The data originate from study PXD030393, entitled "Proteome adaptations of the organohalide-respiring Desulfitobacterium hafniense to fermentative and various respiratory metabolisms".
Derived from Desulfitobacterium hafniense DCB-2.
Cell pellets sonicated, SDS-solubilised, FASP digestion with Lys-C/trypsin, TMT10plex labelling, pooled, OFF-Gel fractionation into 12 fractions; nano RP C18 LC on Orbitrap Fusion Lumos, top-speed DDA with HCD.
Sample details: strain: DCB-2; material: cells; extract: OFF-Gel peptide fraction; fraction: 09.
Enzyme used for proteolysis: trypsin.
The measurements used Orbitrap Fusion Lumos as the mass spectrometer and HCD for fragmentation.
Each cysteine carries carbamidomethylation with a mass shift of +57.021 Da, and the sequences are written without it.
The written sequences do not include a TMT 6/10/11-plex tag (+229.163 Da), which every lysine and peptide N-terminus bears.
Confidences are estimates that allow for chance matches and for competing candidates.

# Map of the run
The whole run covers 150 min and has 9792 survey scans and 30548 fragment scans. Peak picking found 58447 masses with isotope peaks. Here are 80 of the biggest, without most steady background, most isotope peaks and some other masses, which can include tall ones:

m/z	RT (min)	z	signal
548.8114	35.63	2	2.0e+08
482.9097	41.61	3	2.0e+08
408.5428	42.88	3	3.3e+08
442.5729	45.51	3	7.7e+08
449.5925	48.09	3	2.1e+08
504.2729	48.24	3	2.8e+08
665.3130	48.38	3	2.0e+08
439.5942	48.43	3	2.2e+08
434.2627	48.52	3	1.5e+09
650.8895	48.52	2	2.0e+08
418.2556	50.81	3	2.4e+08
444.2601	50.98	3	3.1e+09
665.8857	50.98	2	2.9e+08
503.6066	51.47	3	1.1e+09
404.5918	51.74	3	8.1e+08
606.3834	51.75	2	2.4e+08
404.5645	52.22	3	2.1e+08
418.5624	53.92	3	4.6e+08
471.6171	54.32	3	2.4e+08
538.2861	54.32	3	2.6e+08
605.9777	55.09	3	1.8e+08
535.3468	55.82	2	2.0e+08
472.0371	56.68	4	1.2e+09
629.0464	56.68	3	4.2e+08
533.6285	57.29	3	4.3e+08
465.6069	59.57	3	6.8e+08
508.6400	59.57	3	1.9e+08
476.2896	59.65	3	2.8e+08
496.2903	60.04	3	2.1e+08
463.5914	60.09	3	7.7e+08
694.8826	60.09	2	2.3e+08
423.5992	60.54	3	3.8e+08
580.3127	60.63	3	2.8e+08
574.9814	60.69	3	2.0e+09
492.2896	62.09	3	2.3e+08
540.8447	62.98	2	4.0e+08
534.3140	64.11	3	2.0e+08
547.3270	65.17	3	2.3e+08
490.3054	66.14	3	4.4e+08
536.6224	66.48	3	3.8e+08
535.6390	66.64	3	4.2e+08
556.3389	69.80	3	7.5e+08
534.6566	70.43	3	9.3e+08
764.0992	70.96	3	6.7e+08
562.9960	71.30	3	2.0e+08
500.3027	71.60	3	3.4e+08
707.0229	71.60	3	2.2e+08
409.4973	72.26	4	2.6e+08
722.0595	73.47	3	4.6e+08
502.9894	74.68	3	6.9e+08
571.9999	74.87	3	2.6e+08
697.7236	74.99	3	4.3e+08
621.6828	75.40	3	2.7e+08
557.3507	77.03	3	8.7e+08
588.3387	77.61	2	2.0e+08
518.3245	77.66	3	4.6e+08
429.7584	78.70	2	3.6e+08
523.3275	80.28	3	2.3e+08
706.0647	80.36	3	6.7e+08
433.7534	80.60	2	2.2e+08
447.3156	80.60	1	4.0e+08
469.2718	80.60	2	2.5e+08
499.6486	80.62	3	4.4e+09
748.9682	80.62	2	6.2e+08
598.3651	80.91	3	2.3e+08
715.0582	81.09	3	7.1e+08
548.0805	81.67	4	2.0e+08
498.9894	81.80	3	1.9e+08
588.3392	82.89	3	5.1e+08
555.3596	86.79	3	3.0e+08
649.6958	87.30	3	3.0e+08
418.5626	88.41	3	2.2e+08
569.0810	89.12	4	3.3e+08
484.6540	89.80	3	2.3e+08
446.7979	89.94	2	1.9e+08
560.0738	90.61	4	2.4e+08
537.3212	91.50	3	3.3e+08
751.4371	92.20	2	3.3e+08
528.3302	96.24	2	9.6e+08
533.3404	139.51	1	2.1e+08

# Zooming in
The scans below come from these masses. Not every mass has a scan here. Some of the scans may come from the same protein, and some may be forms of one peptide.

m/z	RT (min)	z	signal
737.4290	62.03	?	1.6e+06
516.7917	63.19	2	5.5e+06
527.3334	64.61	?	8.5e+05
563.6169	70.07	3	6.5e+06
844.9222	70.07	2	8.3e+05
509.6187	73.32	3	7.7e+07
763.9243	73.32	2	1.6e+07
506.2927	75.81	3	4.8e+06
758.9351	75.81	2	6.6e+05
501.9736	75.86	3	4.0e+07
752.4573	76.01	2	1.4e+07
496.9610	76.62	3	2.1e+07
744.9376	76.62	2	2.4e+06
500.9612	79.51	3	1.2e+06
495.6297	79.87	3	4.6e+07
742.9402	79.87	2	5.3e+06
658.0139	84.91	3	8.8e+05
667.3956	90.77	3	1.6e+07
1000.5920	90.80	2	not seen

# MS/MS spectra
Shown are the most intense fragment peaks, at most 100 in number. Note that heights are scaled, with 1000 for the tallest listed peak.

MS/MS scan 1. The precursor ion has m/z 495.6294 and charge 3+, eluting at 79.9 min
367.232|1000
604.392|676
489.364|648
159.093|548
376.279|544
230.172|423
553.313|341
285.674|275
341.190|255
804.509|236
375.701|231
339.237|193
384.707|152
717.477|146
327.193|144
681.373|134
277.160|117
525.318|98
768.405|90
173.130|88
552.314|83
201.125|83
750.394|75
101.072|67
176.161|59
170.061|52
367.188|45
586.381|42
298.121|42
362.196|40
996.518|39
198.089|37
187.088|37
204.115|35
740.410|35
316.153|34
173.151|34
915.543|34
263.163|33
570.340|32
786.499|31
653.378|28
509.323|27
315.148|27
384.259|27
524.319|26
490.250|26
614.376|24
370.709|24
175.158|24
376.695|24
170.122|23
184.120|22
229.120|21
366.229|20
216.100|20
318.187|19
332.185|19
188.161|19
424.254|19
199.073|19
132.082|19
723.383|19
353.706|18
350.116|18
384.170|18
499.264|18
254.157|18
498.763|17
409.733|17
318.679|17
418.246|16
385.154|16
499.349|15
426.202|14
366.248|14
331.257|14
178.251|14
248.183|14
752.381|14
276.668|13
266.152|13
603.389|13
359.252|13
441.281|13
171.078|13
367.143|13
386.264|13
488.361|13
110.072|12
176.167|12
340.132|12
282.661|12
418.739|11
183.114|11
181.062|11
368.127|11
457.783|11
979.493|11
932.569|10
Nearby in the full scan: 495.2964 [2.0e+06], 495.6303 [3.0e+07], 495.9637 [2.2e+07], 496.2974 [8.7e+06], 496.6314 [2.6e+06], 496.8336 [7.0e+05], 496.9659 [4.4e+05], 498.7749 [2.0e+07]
Proposed sequence: HWQSLDLK, 99%
Source protein: pyridoxal kinase (Dhaf_2653, B8FW67)
What each peak is: {"imm Q": 101.07, "imm H": 110.07, "imm W": 159.09, "int(SL-28)": 173.13, "int(SL-18)": 183.11, "b1^2": 184.12, "int(QS-18)": 198.09, "int(SL)": 201.13, "int(QS)": 216.10, "int(LD)": 229.12, "tag ion": 230.17, "b2^2": 277.16, "int(WQ)": 315.15, "int(SLD)": 316.15, "b3-18^2": 332.19, "a1": 339.24, "b3^2": 341.19, "y1-17": 359.25, "b1": 367.23, "b4-18^2": 375.70, "y1": 376.28, "b4^2": 384.71, "y6-18^2": 457.78, "y2": 489.36, "b6-17^2": 490.25, "b6^2": 498.76, "b6^2 isotope": 499.26, "a2": 525.32, "b2": 553.31, "y3-18": 586.38, "y3": 604.39, "a3": 653.38, "b3": 681.37, "y4": 717.48, "a4": 740.41, "b4-18": 750.39, "b4": 768.41, "y5-18": 786.50, "y5": 804.51, "y6-17": 915.54, "y6": 932.57, "b6-17": 979.49, "b6": 996.52}

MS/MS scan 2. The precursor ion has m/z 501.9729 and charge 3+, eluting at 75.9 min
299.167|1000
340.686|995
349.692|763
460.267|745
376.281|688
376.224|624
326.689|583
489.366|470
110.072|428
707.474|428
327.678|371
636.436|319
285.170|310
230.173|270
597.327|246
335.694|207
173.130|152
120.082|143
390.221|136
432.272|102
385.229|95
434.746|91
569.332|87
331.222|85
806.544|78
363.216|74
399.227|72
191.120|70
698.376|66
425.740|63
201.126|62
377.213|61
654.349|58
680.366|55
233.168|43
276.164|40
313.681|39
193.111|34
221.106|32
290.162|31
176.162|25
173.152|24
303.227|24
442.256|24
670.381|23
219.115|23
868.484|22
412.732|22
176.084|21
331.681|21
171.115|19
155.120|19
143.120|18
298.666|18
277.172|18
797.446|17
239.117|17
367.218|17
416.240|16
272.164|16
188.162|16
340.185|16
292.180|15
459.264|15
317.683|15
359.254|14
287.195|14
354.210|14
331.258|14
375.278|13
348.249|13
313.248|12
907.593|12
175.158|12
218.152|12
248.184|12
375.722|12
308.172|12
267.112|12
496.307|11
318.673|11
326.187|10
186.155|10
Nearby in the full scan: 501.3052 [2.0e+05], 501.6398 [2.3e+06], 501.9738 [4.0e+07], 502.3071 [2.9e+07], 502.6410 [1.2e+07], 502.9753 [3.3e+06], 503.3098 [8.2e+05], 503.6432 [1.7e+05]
Proposed sequence: TEHTVAFLK, 99%
Source protein: Prokaryotic membrane lipoprotein lipid attachment site profile (Dhaf_0273, B8G0S2)
What each peak is: {"imm H": 110.07, "imm F": 120.08, "int(VA-28)": 143.12, "int(VA)": 171.12, "int(TV-28)": 173.13, "int(AF-28)": 191.12, "int(TV)": 201.13, "int(AF)": 219.12, "int(HT-18)": 221.11, "tag ion": 230.17, "int(HT)": 239.12, "int(EH)": 267.11, "int(TVA)": 272.16, "b3-18^2": 290.16, "b3^2": 299.17, "a1": 303.23, "b1": 331.22, "b4-18^2": 340.69, "b4^2": 349.69, "y1-17": 359.25, "y1": 376.28, "b5-18^2": 390.22, "b5^2": 399.23, "b6-18^2": 425.74, "a2": 432.27, "b6^2": 434.75, "b2-18": 442.26, "b2": 460.27, "y2": 489.37, "a3": 569.33, "b3": 597.33, "y3": 636.44, "a4": 670.38, "b4-18": 680.37, "b4": 698.38, "y4": 707.47, "b5": 797.45, "y5": 806.54, "b6": 868.48, "y6": 907.59}

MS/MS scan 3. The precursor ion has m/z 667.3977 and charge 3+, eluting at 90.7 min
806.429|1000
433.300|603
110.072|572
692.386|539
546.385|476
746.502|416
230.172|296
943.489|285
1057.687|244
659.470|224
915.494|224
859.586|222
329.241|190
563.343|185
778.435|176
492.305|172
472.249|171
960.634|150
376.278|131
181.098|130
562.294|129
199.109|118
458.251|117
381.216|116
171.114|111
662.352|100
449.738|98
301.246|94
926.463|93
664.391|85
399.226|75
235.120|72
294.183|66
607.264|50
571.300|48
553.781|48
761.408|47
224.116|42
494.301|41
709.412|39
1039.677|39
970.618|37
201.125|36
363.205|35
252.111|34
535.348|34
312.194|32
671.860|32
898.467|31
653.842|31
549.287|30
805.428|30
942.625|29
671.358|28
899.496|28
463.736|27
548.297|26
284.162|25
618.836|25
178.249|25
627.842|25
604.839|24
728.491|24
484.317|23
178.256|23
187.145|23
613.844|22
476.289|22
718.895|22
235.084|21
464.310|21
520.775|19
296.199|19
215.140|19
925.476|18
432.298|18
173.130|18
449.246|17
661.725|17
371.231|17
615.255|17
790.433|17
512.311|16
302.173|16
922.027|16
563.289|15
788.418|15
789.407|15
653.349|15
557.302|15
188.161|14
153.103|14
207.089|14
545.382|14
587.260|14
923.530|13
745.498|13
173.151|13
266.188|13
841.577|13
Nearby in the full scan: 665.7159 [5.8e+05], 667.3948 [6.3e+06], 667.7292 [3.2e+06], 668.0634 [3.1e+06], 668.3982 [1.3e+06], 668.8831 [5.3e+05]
Proposed sequence: VYAENHPTLSLLGK, 99%
Source protein: Prokaryotic membrane lipoprotein lipid attachment site profile (Dhaf_0273, B8G0S2)
What each peak is: {"imm H": 110.07, "int(LG)": 171.11, "int(LS-28)": 173.13, "int(PT-18)": 181.10, "int(TL-28)": 187.15, "int(PT)": 199.11, "int(LS)": 201.13, "int(TL)": 215.14, "int(NH-28)": 224.12, "tag ion": 230.17, "int(HP)": 235.12, "int(NH)": 252.11, "int(TLS-18)": 284.16, "int(PTL-18)": 294.18, "a1": 301.25, "int(TLS)": 302.17, "int(PTL)": 312.19, "b1": 329.24, "int(SLLG)": 371.23, "y1": 376.28, "int(PTLS)": 399.23, "y2": 433.30, "b6-17^2": 463.74, "a2": 464.31, "b6^2": 472.25, "b2": 492.31, "int(PTLSL)": 512.31, "b7^2": 520.78, "a3": 535.35, "y3": 546.39, "b8-18^2": 562.29, "b3": 563.34, "b8^2": 571.30, "b9-18^2": 618.84, "b9^2": 627.84, "y4": 659.47, "prec-17^3": 661.73, "b10-18^2": 662.35, "a4": 664.39, "b10^2": 671.36, "b10^2 isotope": 671.86, "b4": 692.39, "b11-18^2": 718.90, "y5-18": 728.49, "y5": 746.50, "a5": 778.44, "b5-18": 788.42, "b5-17": 789.41, "b5": 806.43, "y6-18": 841.58, "y6": 859.59, "a6": 915.49, "b6-18": 925.48, "b6-17": 926.46, "y7-18": 942.63, "b6": 943.49, "y7": 960.63, "y8-18": 1039.68, "y8": 1057.69}

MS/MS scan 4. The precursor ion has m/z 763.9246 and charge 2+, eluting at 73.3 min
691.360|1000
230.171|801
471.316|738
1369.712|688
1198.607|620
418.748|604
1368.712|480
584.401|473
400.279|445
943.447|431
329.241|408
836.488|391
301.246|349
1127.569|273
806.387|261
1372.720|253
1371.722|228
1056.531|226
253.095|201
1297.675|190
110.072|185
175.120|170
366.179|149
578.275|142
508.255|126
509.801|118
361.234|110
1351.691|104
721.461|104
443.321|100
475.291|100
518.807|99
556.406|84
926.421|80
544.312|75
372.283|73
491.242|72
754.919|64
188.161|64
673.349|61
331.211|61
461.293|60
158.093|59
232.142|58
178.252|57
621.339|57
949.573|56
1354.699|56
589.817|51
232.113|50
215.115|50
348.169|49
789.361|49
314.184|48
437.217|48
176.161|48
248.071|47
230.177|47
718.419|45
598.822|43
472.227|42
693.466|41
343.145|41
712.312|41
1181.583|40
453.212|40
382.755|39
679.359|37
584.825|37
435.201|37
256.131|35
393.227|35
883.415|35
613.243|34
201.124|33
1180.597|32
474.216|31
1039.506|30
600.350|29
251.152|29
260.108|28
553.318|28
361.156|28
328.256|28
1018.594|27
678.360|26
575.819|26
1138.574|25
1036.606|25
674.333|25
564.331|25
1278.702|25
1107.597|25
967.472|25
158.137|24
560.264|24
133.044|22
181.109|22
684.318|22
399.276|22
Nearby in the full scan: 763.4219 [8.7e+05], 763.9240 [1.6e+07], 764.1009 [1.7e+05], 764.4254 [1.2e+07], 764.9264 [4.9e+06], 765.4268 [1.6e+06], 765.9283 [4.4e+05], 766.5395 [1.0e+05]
Proposed sequence: VAAIHDISCVGR, 99%
Source protein: pyridoxal kinase (Dhaf_2653, B8FW67)
What each peak is: {"imm H": 110.07, "imm C(cam)": 133.04, "y1-17": 158.09, "y1": 175.12, "int(IS)": 201.12, "y2-17": 215.12, "tag ion": 230.17, "int(CV-28)": 232.11, "y2": 232.14, "int(SC)": 248.07, "int(IH)": 251.15, "int(HD)": 253.10, "int(CV)": 260.11, "a1": 301.25, "y3-17": 314.18, "b1": 329.24, "y3": 331.21, "int(ISC-18)": 343.15, "int(ISC)": 361.16, "int(IHD)": 366.18, "a2": 372.28, "int(AAIH)": 393.23, "b2": 400.28, "b6^2": 418.75, "int(AIHD)": 437.22, "a3": 443.32, "int(HDIS)": 453.21, "b3": 471.32, "y8^2": 472.23, "y4-17": 474.22, "b7^2": 475.29, "y4": 491.24, "b8-18^2": 509.80, "b8^2": 518.81, "a4": 556.41, "y5-18": 560.26, "y5": 578.28, "b4": 584.40, "b9-18^2": 589.82, "b9^2": 598.82, "y6-18": 673.35, "y6-17": 674.33, "y6": 691.36, "a5": 693.47, "b5": 721.46, "prec-18^2": 754.92, "y7-17": 789.36, "y7": 806.39, "b6": 836.49, "y8-17": 926.42, "y8": 943.45, "b7": 949.57, "b8-18": 1018.59, "b8": 1036.61, "y9-17": 1039.51, "y9": 1056.53, "y10": 1127.57, "y11-18": 1180.60, "y11-17": 1181.58, "y11": 1198.61}

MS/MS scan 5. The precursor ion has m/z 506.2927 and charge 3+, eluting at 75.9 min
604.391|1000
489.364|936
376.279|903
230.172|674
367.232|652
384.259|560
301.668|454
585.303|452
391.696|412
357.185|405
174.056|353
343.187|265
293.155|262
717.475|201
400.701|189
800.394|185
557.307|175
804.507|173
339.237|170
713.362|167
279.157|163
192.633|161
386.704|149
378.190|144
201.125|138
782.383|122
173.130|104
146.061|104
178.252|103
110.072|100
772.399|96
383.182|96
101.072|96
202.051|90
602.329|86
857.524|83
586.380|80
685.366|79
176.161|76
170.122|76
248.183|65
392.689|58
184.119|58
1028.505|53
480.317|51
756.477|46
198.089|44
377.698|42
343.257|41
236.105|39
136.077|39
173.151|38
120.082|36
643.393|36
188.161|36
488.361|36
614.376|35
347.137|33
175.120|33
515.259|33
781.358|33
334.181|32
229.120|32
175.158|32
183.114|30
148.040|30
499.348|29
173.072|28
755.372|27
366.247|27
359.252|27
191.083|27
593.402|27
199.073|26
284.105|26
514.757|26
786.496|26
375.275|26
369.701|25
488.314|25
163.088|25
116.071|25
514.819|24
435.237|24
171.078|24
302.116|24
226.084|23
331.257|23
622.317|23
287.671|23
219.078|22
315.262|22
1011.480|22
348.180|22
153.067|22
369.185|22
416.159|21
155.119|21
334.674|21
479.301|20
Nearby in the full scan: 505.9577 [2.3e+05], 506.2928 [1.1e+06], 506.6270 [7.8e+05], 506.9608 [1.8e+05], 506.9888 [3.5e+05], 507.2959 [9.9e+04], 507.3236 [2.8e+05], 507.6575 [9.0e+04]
Relative to scan 1, this peptide measures about 31.99 Da heavier. The peaks in common include that scan's b1, b1^2, y1, y2, y3, y4 and y5. Shifted by that mass, divided by the ion's charge: that scan's b2 to 585.30, b2^2 to 293.16, b3 to 713.36, b3^2 to 357.19, b4 to 800.39.
Proposed sequence: HW[+31.9898]QSLDLK, 90%
Source protein: pyridoxal kinase (Dhaf_2653, B8FW67)
What each peak is: {"imm Q": 101.07, "imm H": 110.07, "int(SL-28)": 173.13, "int(SL-18)": 183.11, "b1^2": 184.12, "int(SL)": 201.13, "int(LD)": 229.12, "tag ion": 230.17, "b2^2": 293.16, "a1": 339.24, "int(W[+31.9898]Q)": 347.14, "b3-18^2": 348.18, "b3^2": 357.19, "y1-17": 359.25, "b1": 367.23, "y1": 376.28, "b4-18^2": 391.70, "b4^2": 400.70, "y2": 489.36, "b6^2": 514.76, "b6^2 isotope": 515.26, "a2": 557.31, "b2": 585.30, "y3-18": 586.38, "y3": 604.39, "a3": 685.37, "b3": 713.36, "y4": 717.48, "a4": 772.40, "b4-18": 782.38, "y5-18": 786.50, "b4": 800.39, "y5": 804.51, "b6-17": 1011.48, "b6": 1028.51}

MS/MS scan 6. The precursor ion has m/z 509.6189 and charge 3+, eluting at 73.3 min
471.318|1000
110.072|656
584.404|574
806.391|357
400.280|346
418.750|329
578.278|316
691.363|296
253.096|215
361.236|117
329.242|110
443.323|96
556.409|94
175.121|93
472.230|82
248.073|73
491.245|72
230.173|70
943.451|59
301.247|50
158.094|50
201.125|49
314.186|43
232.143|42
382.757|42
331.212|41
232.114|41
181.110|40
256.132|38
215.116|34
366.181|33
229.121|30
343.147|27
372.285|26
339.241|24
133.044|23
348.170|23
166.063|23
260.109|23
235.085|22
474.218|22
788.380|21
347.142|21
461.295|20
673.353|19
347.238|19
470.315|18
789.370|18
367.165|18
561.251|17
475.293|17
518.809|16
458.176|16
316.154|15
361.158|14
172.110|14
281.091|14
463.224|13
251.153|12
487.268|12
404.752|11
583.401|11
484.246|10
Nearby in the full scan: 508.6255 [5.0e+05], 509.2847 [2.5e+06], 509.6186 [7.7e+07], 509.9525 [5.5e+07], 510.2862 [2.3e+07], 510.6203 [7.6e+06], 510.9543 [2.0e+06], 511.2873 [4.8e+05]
The same neutral mass as scan 4, at another charge and at about the same time. Recurring here: that scan's y2, y3, y4, y5, y6, y7, y8 and y8^2.
Proposed sequence: VAAIHDISCVGR, 99%
Source protein: pyridoxal kinase (Dhaf_2653, B8FW67)
What each peak is: {"imm H": 110.07, "imm C(cam)": 133.04, "y1-17": 158.09, "y1": 175.12, "int(IS)": 201.13, "y2-17": 215.12, "int(DI)": 229.12, "tag ion": 230.17, "int(CV-28)": 232.11, "y2": 232.14, "int(SC)": 248.07, "int(IH)": 251.15, "int(HD)": 253.10, "int(CV)": 260.11, "a1": 301.25, "y3-17": 314.19, "int(DIS)": 316.15, "b1": 329.24, "y3": 331.21, "int(ISC-18)": 343.15, "int(SCV)": 347.14, "int(ISC)": 361.16, "b5^2": 361.24, "int(IHD)": 366.18, "a2": 372.29, "b2": 400.28, "b6^2": 418.75, "a3": 443.32, "y8-18^2": 463.22, "b3": 471.32, "y8^2": 472.23, "y4-17": 474.22, "b7^2": 475.29, "y4": 491.25, "b8^2": 518.81, "a4": 556.41, "y5-17": 561.25, "y5": 578.28, "b4": 584.40, "y6-18": 673.35, "y6": 691.36, "y7-18": 788.38, "y7-17": 789.37, "y7": 806.39, "y8": 943.45}

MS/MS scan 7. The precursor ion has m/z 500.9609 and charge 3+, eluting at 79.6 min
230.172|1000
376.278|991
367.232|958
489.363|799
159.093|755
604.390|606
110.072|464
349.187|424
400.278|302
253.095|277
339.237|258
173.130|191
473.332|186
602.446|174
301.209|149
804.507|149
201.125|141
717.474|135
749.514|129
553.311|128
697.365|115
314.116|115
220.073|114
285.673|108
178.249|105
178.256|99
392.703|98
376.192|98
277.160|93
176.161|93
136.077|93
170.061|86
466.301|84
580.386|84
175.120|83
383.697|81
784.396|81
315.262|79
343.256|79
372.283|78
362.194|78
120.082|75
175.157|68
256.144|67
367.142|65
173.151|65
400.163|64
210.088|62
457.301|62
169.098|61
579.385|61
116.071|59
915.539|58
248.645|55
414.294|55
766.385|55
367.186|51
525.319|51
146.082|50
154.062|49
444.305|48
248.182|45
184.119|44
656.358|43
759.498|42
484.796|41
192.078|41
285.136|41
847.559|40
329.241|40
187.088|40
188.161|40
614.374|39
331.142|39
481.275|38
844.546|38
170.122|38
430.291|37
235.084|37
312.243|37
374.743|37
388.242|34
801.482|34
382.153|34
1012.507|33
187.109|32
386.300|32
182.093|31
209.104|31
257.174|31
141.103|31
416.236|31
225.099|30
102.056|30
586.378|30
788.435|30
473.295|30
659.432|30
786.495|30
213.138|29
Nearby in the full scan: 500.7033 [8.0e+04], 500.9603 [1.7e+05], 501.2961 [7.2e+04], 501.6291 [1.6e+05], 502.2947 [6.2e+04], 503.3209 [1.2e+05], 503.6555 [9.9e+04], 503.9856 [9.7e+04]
Proposed sequence: unknown

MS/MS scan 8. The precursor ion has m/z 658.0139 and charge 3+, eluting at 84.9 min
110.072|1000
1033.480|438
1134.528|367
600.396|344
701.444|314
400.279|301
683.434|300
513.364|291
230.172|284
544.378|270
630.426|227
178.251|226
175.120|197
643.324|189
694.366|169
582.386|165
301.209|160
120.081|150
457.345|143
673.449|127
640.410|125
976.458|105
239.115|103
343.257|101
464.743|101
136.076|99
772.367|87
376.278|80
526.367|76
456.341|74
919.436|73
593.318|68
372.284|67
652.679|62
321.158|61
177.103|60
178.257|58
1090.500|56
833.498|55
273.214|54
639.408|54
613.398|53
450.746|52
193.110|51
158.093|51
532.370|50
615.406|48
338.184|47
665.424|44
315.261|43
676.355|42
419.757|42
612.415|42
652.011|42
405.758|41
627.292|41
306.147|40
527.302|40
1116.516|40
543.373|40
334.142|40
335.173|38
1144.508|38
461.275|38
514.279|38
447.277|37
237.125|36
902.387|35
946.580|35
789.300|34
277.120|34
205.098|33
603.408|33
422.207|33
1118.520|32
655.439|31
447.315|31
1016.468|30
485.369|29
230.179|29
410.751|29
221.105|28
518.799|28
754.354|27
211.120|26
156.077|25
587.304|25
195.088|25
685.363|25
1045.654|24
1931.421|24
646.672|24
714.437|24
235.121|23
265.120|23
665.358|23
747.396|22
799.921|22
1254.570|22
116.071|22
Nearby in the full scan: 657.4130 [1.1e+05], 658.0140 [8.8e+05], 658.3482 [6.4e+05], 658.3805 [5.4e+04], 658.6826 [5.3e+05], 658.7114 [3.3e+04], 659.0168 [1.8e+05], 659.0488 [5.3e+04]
Proposed sequence: AVLSTHTGGFEGFTYR, 99%
Source protein: pyridoxal kinase (Dhaf_2653, B8FW67)
What each peak is: {"imm H": 110.07, "imm F": 120.08, "imm Y": 136.08, "y1-17": 158.09, "y1": 175.12, "int(GF-28)": 177.10, "int(GF)": 205.10, "int(TH-28)": 211.12, "int(TH-18)": 221.11, "tag ion": 230.17, "int(TY-28)": 237.13, "int(TH)": 239.12, "int(TY)": 265.12, "a1": 273.21, "int(FE)": 277.12, "b1": 301.21, "int(GFT)": 306.15, "y2-17": 321.16, "int(GFE)": 334.14, "y2": 338.18, "a2": 372.28, "b2": 400.28, "b6-18^2": 410.75, "b6^2": 419.76, "y3-17": 422.21, "b7-18^2": 461.28, "a3": 485.37, "b3": 513.36, "b9^2": 527.30, "b4-18": 582.39, "b4": 600.40, "y11-18^2": 627.29, "y5": 643.32, "prec-18^3": 652.01, "b11^2": 665.36, "a5": 673.45, "b5-18": 683.43, "b5": 701.44, "y6-18": 754.35, "y6": 772.37, "y7": 919.44, "y8": 976.46, "y9": 1033.48, "y10-18": 1116.52, "y10": 1134.53, "y11-17": 1254.57}

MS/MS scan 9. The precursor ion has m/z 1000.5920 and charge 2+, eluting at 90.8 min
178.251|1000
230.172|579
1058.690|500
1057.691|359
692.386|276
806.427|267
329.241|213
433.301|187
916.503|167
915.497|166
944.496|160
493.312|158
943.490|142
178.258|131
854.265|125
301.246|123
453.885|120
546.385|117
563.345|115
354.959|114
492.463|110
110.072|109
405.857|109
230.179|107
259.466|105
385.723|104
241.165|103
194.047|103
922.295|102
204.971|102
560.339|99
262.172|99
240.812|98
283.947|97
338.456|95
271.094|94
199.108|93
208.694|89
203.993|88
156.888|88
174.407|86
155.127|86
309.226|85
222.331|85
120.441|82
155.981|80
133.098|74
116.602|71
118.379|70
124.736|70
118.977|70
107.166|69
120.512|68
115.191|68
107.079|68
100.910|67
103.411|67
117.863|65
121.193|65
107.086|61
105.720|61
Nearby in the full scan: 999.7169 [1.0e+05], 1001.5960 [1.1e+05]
The same neutral mass as scan 3, at another charge and at about the same time. The peaks in common include that scan's b1, b3, b4, b5, b6, y2, y3 and y8.
Proposed sequence: VYAENHPTLSLLGK, 99%
Source protein: Prokaryotic membrane lipoprotein lipid attachment site profile (Dhaf_0273, B8G0S2)
What each peak is: {"imm H": 110.07, "tag ion": 230.17, "a1": 301.25, "b1": 329.24, "y2": 433.30, "y3": 546.39, "b3": 563.35, "b4": 692.39, "b5": 806.43, "a6": 915.50, "a6 isotope": 916.50, "b6": 943.49, "b6 isotope": 944.50, "y8": 1057.69}

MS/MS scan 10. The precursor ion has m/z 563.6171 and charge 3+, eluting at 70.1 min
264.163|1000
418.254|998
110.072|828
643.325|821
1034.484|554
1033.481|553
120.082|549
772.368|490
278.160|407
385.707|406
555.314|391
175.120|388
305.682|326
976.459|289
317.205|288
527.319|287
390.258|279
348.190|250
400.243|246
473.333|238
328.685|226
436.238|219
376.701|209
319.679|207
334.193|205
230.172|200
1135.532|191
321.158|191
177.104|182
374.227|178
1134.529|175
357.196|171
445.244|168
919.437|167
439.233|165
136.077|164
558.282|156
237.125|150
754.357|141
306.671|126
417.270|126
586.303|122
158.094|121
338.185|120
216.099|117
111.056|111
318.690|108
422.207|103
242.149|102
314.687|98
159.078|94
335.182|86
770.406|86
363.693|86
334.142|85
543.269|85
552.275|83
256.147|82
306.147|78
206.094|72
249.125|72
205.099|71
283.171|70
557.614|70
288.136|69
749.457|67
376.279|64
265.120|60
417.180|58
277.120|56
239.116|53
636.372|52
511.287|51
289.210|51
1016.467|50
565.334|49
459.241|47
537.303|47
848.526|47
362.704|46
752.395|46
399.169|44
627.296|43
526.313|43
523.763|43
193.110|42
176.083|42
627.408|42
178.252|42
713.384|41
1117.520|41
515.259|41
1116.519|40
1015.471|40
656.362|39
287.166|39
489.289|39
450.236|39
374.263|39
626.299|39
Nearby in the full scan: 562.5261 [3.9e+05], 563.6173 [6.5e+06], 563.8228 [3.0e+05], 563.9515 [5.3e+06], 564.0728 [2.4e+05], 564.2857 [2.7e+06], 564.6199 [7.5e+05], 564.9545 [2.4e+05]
Relative to scan 8, the neutral mass is about 283.19 Da lighter. Shared peaks include that scan's y1, y2, y5, y6, y7, y8, y9 and y10. Shifted by that mass, divided by the ion's charge: scan 8's b4 to 317.21 (b1 here), b5 to 418.25 (b2 here), b6^2 to 278.16 (b3^2 here), b9^2 to 385.71 (b6^2 here), b11^2 to 523.76 (b8^2 here).
Proposed sequence: STHTGGFEGFTYR, 99%
Source protein: pyridoxal kinase (Dhaf_2653, B8FW67)
What each peak is: {"imm H": 110.07, "imm F": 120.08, "imm Y": 136.08, "y1-17": 158.09, "int(TG)": 159.08, "y1": 175.12, "int(GF-28)": 177.10, "int(GF)": 205.10, "int(TGG)": 216.10, "tag ion": 230.17, "int(TY-28)": 237.13, "int(TH)": 239.12, "int(FT)": 249.13, "int(TY)": 265.12, "int(FE)": 277.12, "b3^2": 278.16, "int(GFT-18)": 288.14, "a1": 289.21, "int(GFT)": 306.15, "b1": 317.21, "b4-18^2": 319.68, "y2-17": 321.16, "b4^2": 328.69, "int(GFE)": 334.14, "y2": 338.19, "b5-18^2": 348.19, "b5^2": 357.20, "b6-18^2": 376.70, "b6^2": 385.71, "a2": 390.26, "b2-18": 400.24, "b2": 418.25, "y3-17": 422.21, "y3": 439.23, "b7-18^2": 450.24, "b7^2": 459.24, "b8^2": 523.76, "a3": 527.32, "b3-18": 537.30, "b9-18^2": 543.27, "b9^2": 552.28, "b3": 555.31, "prec-18^3": 557.61, "y4": 586.30, "y5-17": 626.30, "y11-18^2": 627.30, "y5": 643.33, "b4": 656.36, "b5": 713.38, "b6-18": 752.40, "y6-18": 754.36, "b6": 770.41, "y6": 772.37, "y7": 919.44, "y8": 976.46, "y9-18": 1015.47, "y9-18 isotope": 1016.47, "y9": 1033.48, "y9 isotope": 1034.48, "y10-18": 1116.52, "y10-18 isotope": 1117.52, "y10": 1134.53, "y10 isotope": 1135.53}

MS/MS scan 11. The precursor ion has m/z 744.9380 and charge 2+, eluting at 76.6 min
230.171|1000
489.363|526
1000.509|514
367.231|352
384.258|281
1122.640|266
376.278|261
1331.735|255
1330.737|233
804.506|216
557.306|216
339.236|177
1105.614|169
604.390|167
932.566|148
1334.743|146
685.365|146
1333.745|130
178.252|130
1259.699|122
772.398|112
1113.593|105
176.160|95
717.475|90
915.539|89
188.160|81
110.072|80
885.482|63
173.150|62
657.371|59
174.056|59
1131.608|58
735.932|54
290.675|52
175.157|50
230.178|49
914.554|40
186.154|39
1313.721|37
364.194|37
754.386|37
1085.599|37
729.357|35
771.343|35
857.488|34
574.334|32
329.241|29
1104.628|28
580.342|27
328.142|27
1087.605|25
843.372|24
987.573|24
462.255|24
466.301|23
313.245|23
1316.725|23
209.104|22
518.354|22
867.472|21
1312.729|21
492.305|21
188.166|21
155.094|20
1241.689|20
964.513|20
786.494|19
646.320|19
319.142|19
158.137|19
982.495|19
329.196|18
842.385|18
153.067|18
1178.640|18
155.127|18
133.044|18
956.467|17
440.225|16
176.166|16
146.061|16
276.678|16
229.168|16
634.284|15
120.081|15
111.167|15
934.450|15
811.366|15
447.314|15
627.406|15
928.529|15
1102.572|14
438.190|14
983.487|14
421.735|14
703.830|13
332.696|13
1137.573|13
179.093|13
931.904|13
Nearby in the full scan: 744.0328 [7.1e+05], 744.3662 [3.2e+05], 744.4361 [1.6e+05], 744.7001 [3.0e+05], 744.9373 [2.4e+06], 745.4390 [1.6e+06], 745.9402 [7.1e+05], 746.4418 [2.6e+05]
Against scan 1, the neutral mass is about 4.00 Da heavier. Recurring here: that scan's b1, y1, y2, y3, y4, y5 and y6. Shifted by that mass: scan 1's b2 to 557.31, b3 to 685.37, b4 to 772.40, b6 to 1000.51.
Proposed sequence: HW[+3.9949]QSLDLK, 90%
Source protein: pyridoxal kinase (Dhaf_2653, B8FW67)
What each peak is: {"imm H": 110.07, "tag ion": 230.17, "int(W[+3.9949]Q)": 319.14, "a1": 339.24, "b1": 367.23, "y1": 376.28, "y2": 489.36, "b2": 557.31, "y3": 604.39, "a3": 657.37, "b3": 685.37, "y4": 717.48, "prec-18^2": 735.93, "b4-18": 754.39, "b4": 772.40, "y5-18": 786.49, "y5": 804.51, "a5": 857.49, "b5-18": 867.47, "b5": 885.48, "y6-18": 914.55, "y6-17": 915.54, "y6": 932.57, "b6-18": 982.50, "b6-17": 983.49, "b6": 1000.51, "a7": 1085.60, "y7-18": 1104.63, "y7-17": 1105.61, "b7": 1113.59, "y7": 1122.64}

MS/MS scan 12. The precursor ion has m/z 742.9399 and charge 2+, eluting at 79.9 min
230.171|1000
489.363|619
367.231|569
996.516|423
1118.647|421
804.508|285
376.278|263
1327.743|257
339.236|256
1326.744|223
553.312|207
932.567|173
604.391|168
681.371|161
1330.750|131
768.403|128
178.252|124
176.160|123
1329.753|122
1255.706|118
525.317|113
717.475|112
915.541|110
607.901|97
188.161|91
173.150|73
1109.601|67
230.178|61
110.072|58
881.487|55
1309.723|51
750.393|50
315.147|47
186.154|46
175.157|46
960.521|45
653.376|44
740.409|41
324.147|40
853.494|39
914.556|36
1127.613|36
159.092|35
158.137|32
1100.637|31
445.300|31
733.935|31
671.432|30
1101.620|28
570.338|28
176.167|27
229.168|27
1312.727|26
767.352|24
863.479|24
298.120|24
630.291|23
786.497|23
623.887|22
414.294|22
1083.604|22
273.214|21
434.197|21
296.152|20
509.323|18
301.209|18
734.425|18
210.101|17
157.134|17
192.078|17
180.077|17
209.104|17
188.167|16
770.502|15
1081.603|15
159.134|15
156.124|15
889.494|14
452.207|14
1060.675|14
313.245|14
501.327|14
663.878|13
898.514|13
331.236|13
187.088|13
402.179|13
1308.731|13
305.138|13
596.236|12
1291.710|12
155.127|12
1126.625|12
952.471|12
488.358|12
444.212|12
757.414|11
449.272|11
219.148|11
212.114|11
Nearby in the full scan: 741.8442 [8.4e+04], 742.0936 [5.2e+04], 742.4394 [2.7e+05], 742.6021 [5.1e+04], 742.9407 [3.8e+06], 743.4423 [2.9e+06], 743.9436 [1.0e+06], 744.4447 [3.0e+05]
Same neutral mass as scan 1, at another charge and at about the same time. The peaks in common include that scan's b4, b6, y1, y2, y3, y4, y5 and y6.
Proposed sequence: HWQSLDLK, 99%
Source protein: pyridoxal kinase (Dhaf_2653, B8FW67)
What each peak is: {"imm H": 110.07, "imm W": 159.09, "tag ion": 230.17, "int(WQ)": 315.15, "a1": 339.24, "b1": 367.23, "y1": 376.28, "int(WQS)": 402.18, "int(QSLD)": 444.21, "y2": 489.36, "a2": 525.32, "b2": 553.31, "y3": 604.39, "a3": 653.38, "b3": 681.37, "y4": 717.48, "prec-18^2": 733.94, "prec-17^2": 734.43, "a4": 740.41, "b4-18": 750.39, "b4": 768.40, "y5-18": 786.50, "y5": 804.51, "a5": 853.49, "b5-18": 863.48, "b5": 881.49, "y6-18": 914.56, "y6-17": 915.54, "y6": 932.57, "b6": 996.52, "a7": 1081.60, "y7-18": 1100.64, "y7-17": 1101.62, "b7": 1109.60, "y7": 1118.65}

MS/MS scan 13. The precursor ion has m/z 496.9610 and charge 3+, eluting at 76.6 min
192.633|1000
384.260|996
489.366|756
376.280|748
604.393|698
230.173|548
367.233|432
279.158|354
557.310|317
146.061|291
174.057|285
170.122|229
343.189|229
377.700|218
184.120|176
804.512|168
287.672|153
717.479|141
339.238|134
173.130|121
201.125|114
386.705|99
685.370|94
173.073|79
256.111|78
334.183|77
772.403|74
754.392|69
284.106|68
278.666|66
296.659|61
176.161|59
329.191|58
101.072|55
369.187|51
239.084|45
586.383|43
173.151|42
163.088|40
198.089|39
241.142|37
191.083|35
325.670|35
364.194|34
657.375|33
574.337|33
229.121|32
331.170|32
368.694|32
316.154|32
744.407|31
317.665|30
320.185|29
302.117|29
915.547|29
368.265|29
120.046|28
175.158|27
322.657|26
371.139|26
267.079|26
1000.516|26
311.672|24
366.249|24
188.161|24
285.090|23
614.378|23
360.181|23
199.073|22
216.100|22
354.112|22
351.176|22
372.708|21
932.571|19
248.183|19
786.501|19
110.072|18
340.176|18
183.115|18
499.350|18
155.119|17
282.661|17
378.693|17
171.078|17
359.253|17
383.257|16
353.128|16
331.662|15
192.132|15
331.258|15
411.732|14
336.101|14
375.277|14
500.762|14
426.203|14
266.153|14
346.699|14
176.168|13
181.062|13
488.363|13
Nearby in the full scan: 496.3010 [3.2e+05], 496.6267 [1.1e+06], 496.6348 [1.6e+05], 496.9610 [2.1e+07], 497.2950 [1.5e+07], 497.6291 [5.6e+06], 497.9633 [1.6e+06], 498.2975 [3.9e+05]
The same neutral mass as scan 11, in a different charge state and at about the same time. Shared peaks include that scan's b4, b6, y1, y2, y3, y4, y5 and y6.
Proposed sequence: HW[+3.9949]QSLDLK, 90%
Source protein: pyridoxal kinase (Dhaf_2653, B8FW67)
What each peak is: {"imm Q": 101.07, "imm H": 110.07, "int(SL-28)": 173.13, "int(SL-18)": 183.12, "b1^2": 184.12, "int(QS-18)": 198.09, "int(SL)": 201.13, "int(QS)": 216.10, "int(LD)": 229.12, "tag ion": 230.17, "b2^2": 279.16, "int(SLD)": 316.15, "b3-18^2": 334.18, "a1": 339.24, "b3^2": 343.19, "y1-17": 359.25, "b1": 367.23, "y1": 376.28, "b4-18^2": 377.70, "b4^2": 386.71, "y2": 489.37, "b6^2": 500.76, "b2": 557.31, "y3-18": 586.38, "y3": 604.39, "a3": 657.38, "b3": 685.37, "y4": 717.48, "a4": 744.41, "b4-18": 754.39, "b4": 772.40, "y5-18": 786.50, "y5": 804.51, "y6-17": 915.55, "y6": 932.57, "b6": 1000.52}

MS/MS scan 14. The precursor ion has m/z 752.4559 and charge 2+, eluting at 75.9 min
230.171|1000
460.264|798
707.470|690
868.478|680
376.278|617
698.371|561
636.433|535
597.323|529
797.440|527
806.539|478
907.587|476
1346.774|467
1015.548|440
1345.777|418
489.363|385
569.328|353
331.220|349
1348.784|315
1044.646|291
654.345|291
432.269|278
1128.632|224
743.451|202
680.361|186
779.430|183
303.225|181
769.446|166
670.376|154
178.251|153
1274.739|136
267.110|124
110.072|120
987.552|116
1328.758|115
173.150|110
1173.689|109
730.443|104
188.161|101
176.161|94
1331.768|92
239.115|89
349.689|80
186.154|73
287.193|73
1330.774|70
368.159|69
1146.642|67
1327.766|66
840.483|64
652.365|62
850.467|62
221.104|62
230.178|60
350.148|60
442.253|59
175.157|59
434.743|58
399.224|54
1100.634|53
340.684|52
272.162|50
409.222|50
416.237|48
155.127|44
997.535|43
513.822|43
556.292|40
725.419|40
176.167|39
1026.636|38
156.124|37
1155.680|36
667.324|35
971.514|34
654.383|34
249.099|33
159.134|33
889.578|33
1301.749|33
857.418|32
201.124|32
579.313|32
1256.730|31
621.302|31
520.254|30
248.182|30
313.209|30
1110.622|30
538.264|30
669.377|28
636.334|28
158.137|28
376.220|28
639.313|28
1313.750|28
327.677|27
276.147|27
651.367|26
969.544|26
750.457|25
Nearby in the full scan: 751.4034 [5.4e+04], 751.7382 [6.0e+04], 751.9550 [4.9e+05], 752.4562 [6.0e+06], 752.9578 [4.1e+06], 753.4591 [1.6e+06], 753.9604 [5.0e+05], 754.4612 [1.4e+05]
The same neutral mass as scan 2, in a different charge state and at about the same time. Shared peaks include scan 2's b6, b6^2, y1, y2, y3, y4, y5 and y6.
Proposed sequence: TEHTVAFLK, 99%
Source protein: Prokaryotic membrane lipoprotein lipid attachment site profile (Dhaf_0273, B8G0S2)
What each peak is: {"imm H": 110.07, "int(TV)": 201.12, "int(HT-18)": 221.10, "tag ion": 230.17, "int(HT)": 239.12, "int(EH-18)": 249.10, "int(EH)": 267.11, "int(TVA)": 272.16, "a1": 303.23, "b1": 331.22, "b4-18^2": 340.68, "b4^2": 349.69, "int(EHT-18)": 350.15, "int(EHT)": 368.16, "y1": 376.28, "b5^2": 399.22, "int(HTVA)": 409.22, "a2": 432.27, "b6^2": 434.74, "b2-18": 442.25, "b2": 460.26, "y2": 489.36, "y7-18^2": 513.82, "a3": 569.33, "b3-18": 579.31, "b3": 597.32, "y3": 636.43, "a4": 670.38, "b4-18": 680.36, "b4": 698.37, "y4": 707.47, "prec-18^2": 743.45, "a5": 769.45, "b5-18": 779.43, "b5": 797.44, "y5": 806.54, "a6": 840.48, "b6-18": 850.47, "b6": 868.48, "y6-18": 889.58, "y6": 907.59, "a7": 987.55, "b7-18": 997.54, "b7": 1015.55, "y7-18": 1026.64, "y7": 1044.65, "a8": 1100.63, "b8-18": 1110.62, "b8": 1128.63, "y8-18": 1155.68, "y8": 1173.69}

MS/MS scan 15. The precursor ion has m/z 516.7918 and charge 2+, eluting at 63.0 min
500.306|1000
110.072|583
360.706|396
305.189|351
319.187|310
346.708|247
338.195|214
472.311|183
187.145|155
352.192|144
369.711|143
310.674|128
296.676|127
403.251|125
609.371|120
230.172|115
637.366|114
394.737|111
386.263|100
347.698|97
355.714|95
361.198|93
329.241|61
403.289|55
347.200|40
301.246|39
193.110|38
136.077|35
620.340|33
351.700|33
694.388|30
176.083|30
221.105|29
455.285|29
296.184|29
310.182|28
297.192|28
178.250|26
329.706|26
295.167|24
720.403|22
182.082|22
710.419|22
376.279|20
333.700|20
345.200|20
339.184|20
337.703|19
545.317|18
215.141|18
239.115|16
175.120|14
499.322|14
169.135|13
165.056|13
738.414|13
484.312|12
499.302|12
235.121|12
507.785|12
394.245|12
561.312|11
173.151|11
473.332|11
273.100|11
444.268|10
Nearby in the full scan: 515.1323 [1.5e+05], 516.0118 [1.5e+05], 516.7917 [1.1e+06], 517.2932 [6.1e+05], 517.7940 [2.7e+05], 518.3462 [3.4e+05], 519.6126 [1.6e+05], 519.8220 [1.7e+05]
Proposed sequence: VGNHTIY, 95%
Source protein: Prokaryotic membrane lipoprotein lipid attachment site profile (Dhaf_0273, B8G0S2)
What each peak is: {"imm H": 110.07, "imm Y": 136.08, "y1": 182.08, "int(TI-28)": 187.15, "int(TI)": 215.14, "int(HT-18)": 221.11, "tag ion": 230.17, "int(HT)": 239.12, "y2": 295.17, "a1": 301.25, "b4-18^2": 310.18, "b4-17^2": 310.67, "b4^2": 319.19, "b1": 329.24, "b5-18^2": 360.71, "b5-17^2": 361.20, "b5^2": 369.71, "b2": 386.26, "a3": 472.31, "b3": 500.31, "prec-18^2": 507.79, "a4": 609.37, "b4-17": 620.34, "b4": 637.37, "a5": 710.42, "b5-18": 720.40, "b5": 738.41}

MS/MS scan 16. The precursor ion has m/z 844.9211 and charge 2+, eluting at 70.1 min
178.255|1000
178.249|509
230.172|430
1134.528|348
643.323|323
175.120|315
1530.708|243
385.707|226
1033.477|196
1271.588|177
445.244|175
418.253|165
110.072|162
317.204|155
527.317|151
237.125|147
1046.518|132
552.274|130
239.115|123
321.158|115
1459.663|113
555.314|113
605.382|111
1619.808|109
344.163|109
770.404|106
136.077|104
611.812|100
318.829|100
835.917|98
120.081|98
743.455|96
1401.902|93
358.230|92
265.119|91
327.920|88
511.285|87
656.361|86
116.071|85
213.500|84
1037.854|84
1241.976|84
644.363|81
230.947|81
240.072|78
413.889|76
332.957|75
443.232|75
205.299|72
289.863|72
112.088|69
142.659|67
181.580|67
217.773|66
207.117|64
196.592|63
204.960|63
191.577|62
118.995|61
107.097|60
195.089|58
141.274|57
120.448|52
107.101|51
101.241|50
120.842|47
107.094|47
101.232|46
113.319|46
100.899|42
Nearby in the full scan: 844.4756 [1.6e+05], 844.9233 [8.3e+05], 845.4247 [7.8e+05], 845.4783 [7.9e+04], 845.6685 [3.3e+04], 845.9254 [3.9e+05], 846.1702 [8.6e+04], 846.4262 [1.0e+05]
Same neutral mass as scan 10, at another charge and at about the same time. The peaks in common include that scan's b4, b6, b6^2, b9^2, y1, y5, y9 and y10.
Proposed sequence: STHTGGFEGFTYR, 99%
Source protein: pyridoxal kinase (Dhaf_2653, B8FW67)
What each peak is: {"imm H": 110.07, "imm R-17": 112.09, "imm F": 120.08, "imm Y": 136.08, "y1": 175.12, "tag ion": 230.17, "b1": 317.20, "y2-17": 321.16, "b6^2": 385.71, "b2": 418.25, "a3": 527.32, "b9^2": 552.27, "b3": 555.31, "y5": 643.32, "b4": 656.36, "b6": 770.40, "prec-18^2": 835.92, "y9": 1033.48, "b8": 1046.52, "y10": 1134.53, "y11": 1271.59}

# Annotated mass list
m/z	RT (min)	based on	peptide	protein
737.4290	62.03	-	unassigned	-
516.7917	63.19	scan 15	VGNHTIY	Prokaryotic membrane lipoprotein lipid attachment site profile (B8G0S2)
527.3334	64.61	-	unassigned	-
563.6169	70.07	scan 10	STHTGGFEGFTYR	pyridoxal kinase (B8FW67)
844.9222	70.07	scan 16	STHTGGFEGFTYR	pyridoxal kinase (B8FW67)
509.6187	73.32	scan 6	VAAIHDISCVGR	pyridoxal kinase (B8FW67)
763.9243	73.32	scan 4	VAAIHDISCVGR	pyridoxal kinase (B8FW67)
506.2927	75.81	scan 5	HW[+31.9898]QSLDLK	pyridoxal kinase (B8FW67)
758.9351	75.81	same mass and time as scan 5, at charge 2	HW[+31.9898]QSLDLK	pyridoxal kinase (B8FW67)
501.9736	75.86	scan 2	TEHTVAFLK	Prokaryotic membrane lipoprotein lipid attachment site profile (B8G0S2)
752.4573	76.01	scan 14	TEHTVAFLK	Prokaryotic membrane lipoprotein lipid attachment site profile (B8G0S2)
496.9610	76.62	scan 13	HW[+3.9949]QSLDLK	pyridoxal kinase (B8FW67)
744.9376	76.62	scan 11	HW[+3.9949]QSLDLK	pyridoxal kinase (B8FW67)
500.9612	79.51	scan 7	unassigned	-
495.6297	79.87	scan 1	HWQSLDLK	pyridoxal kinase (B8FW67)
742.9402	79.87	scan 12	HWQSLDLK	pyridoxal kinase (B8FW67)
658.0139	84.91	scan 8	AVLSTHTGGFEGFTYR	pyridoxal kinase (B8FW67)
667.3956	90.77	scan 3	VYAENHPTLSLLGK	Prokaryotic membrane lipoprotein lipid attachment site profile (B8G0S2)
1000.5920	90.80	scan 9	VYAENHPTLSLLGK	Prokaryotic membrane lipoprotein lipid attachment site profile (B8G0S2)

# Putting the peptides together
- Scans 1, 4, 5, 6, 8, 10, 11, 12, 13 and 16: 4 peptides of pyridoxal kinase (Dhaf_2653, B8FW67). These scans cover residues 7-18, 41-56 and 68-75 of its 284 residues.
- Scans 2, 3, 9, 14 and 15: 3 peptides of Prokaryotic membrane lipoprotein lipid attachment site profile (Dhaf_0273, B8G0S2). These scans cover residues 57-65, 69-75 and 168-181 of its 301 residues.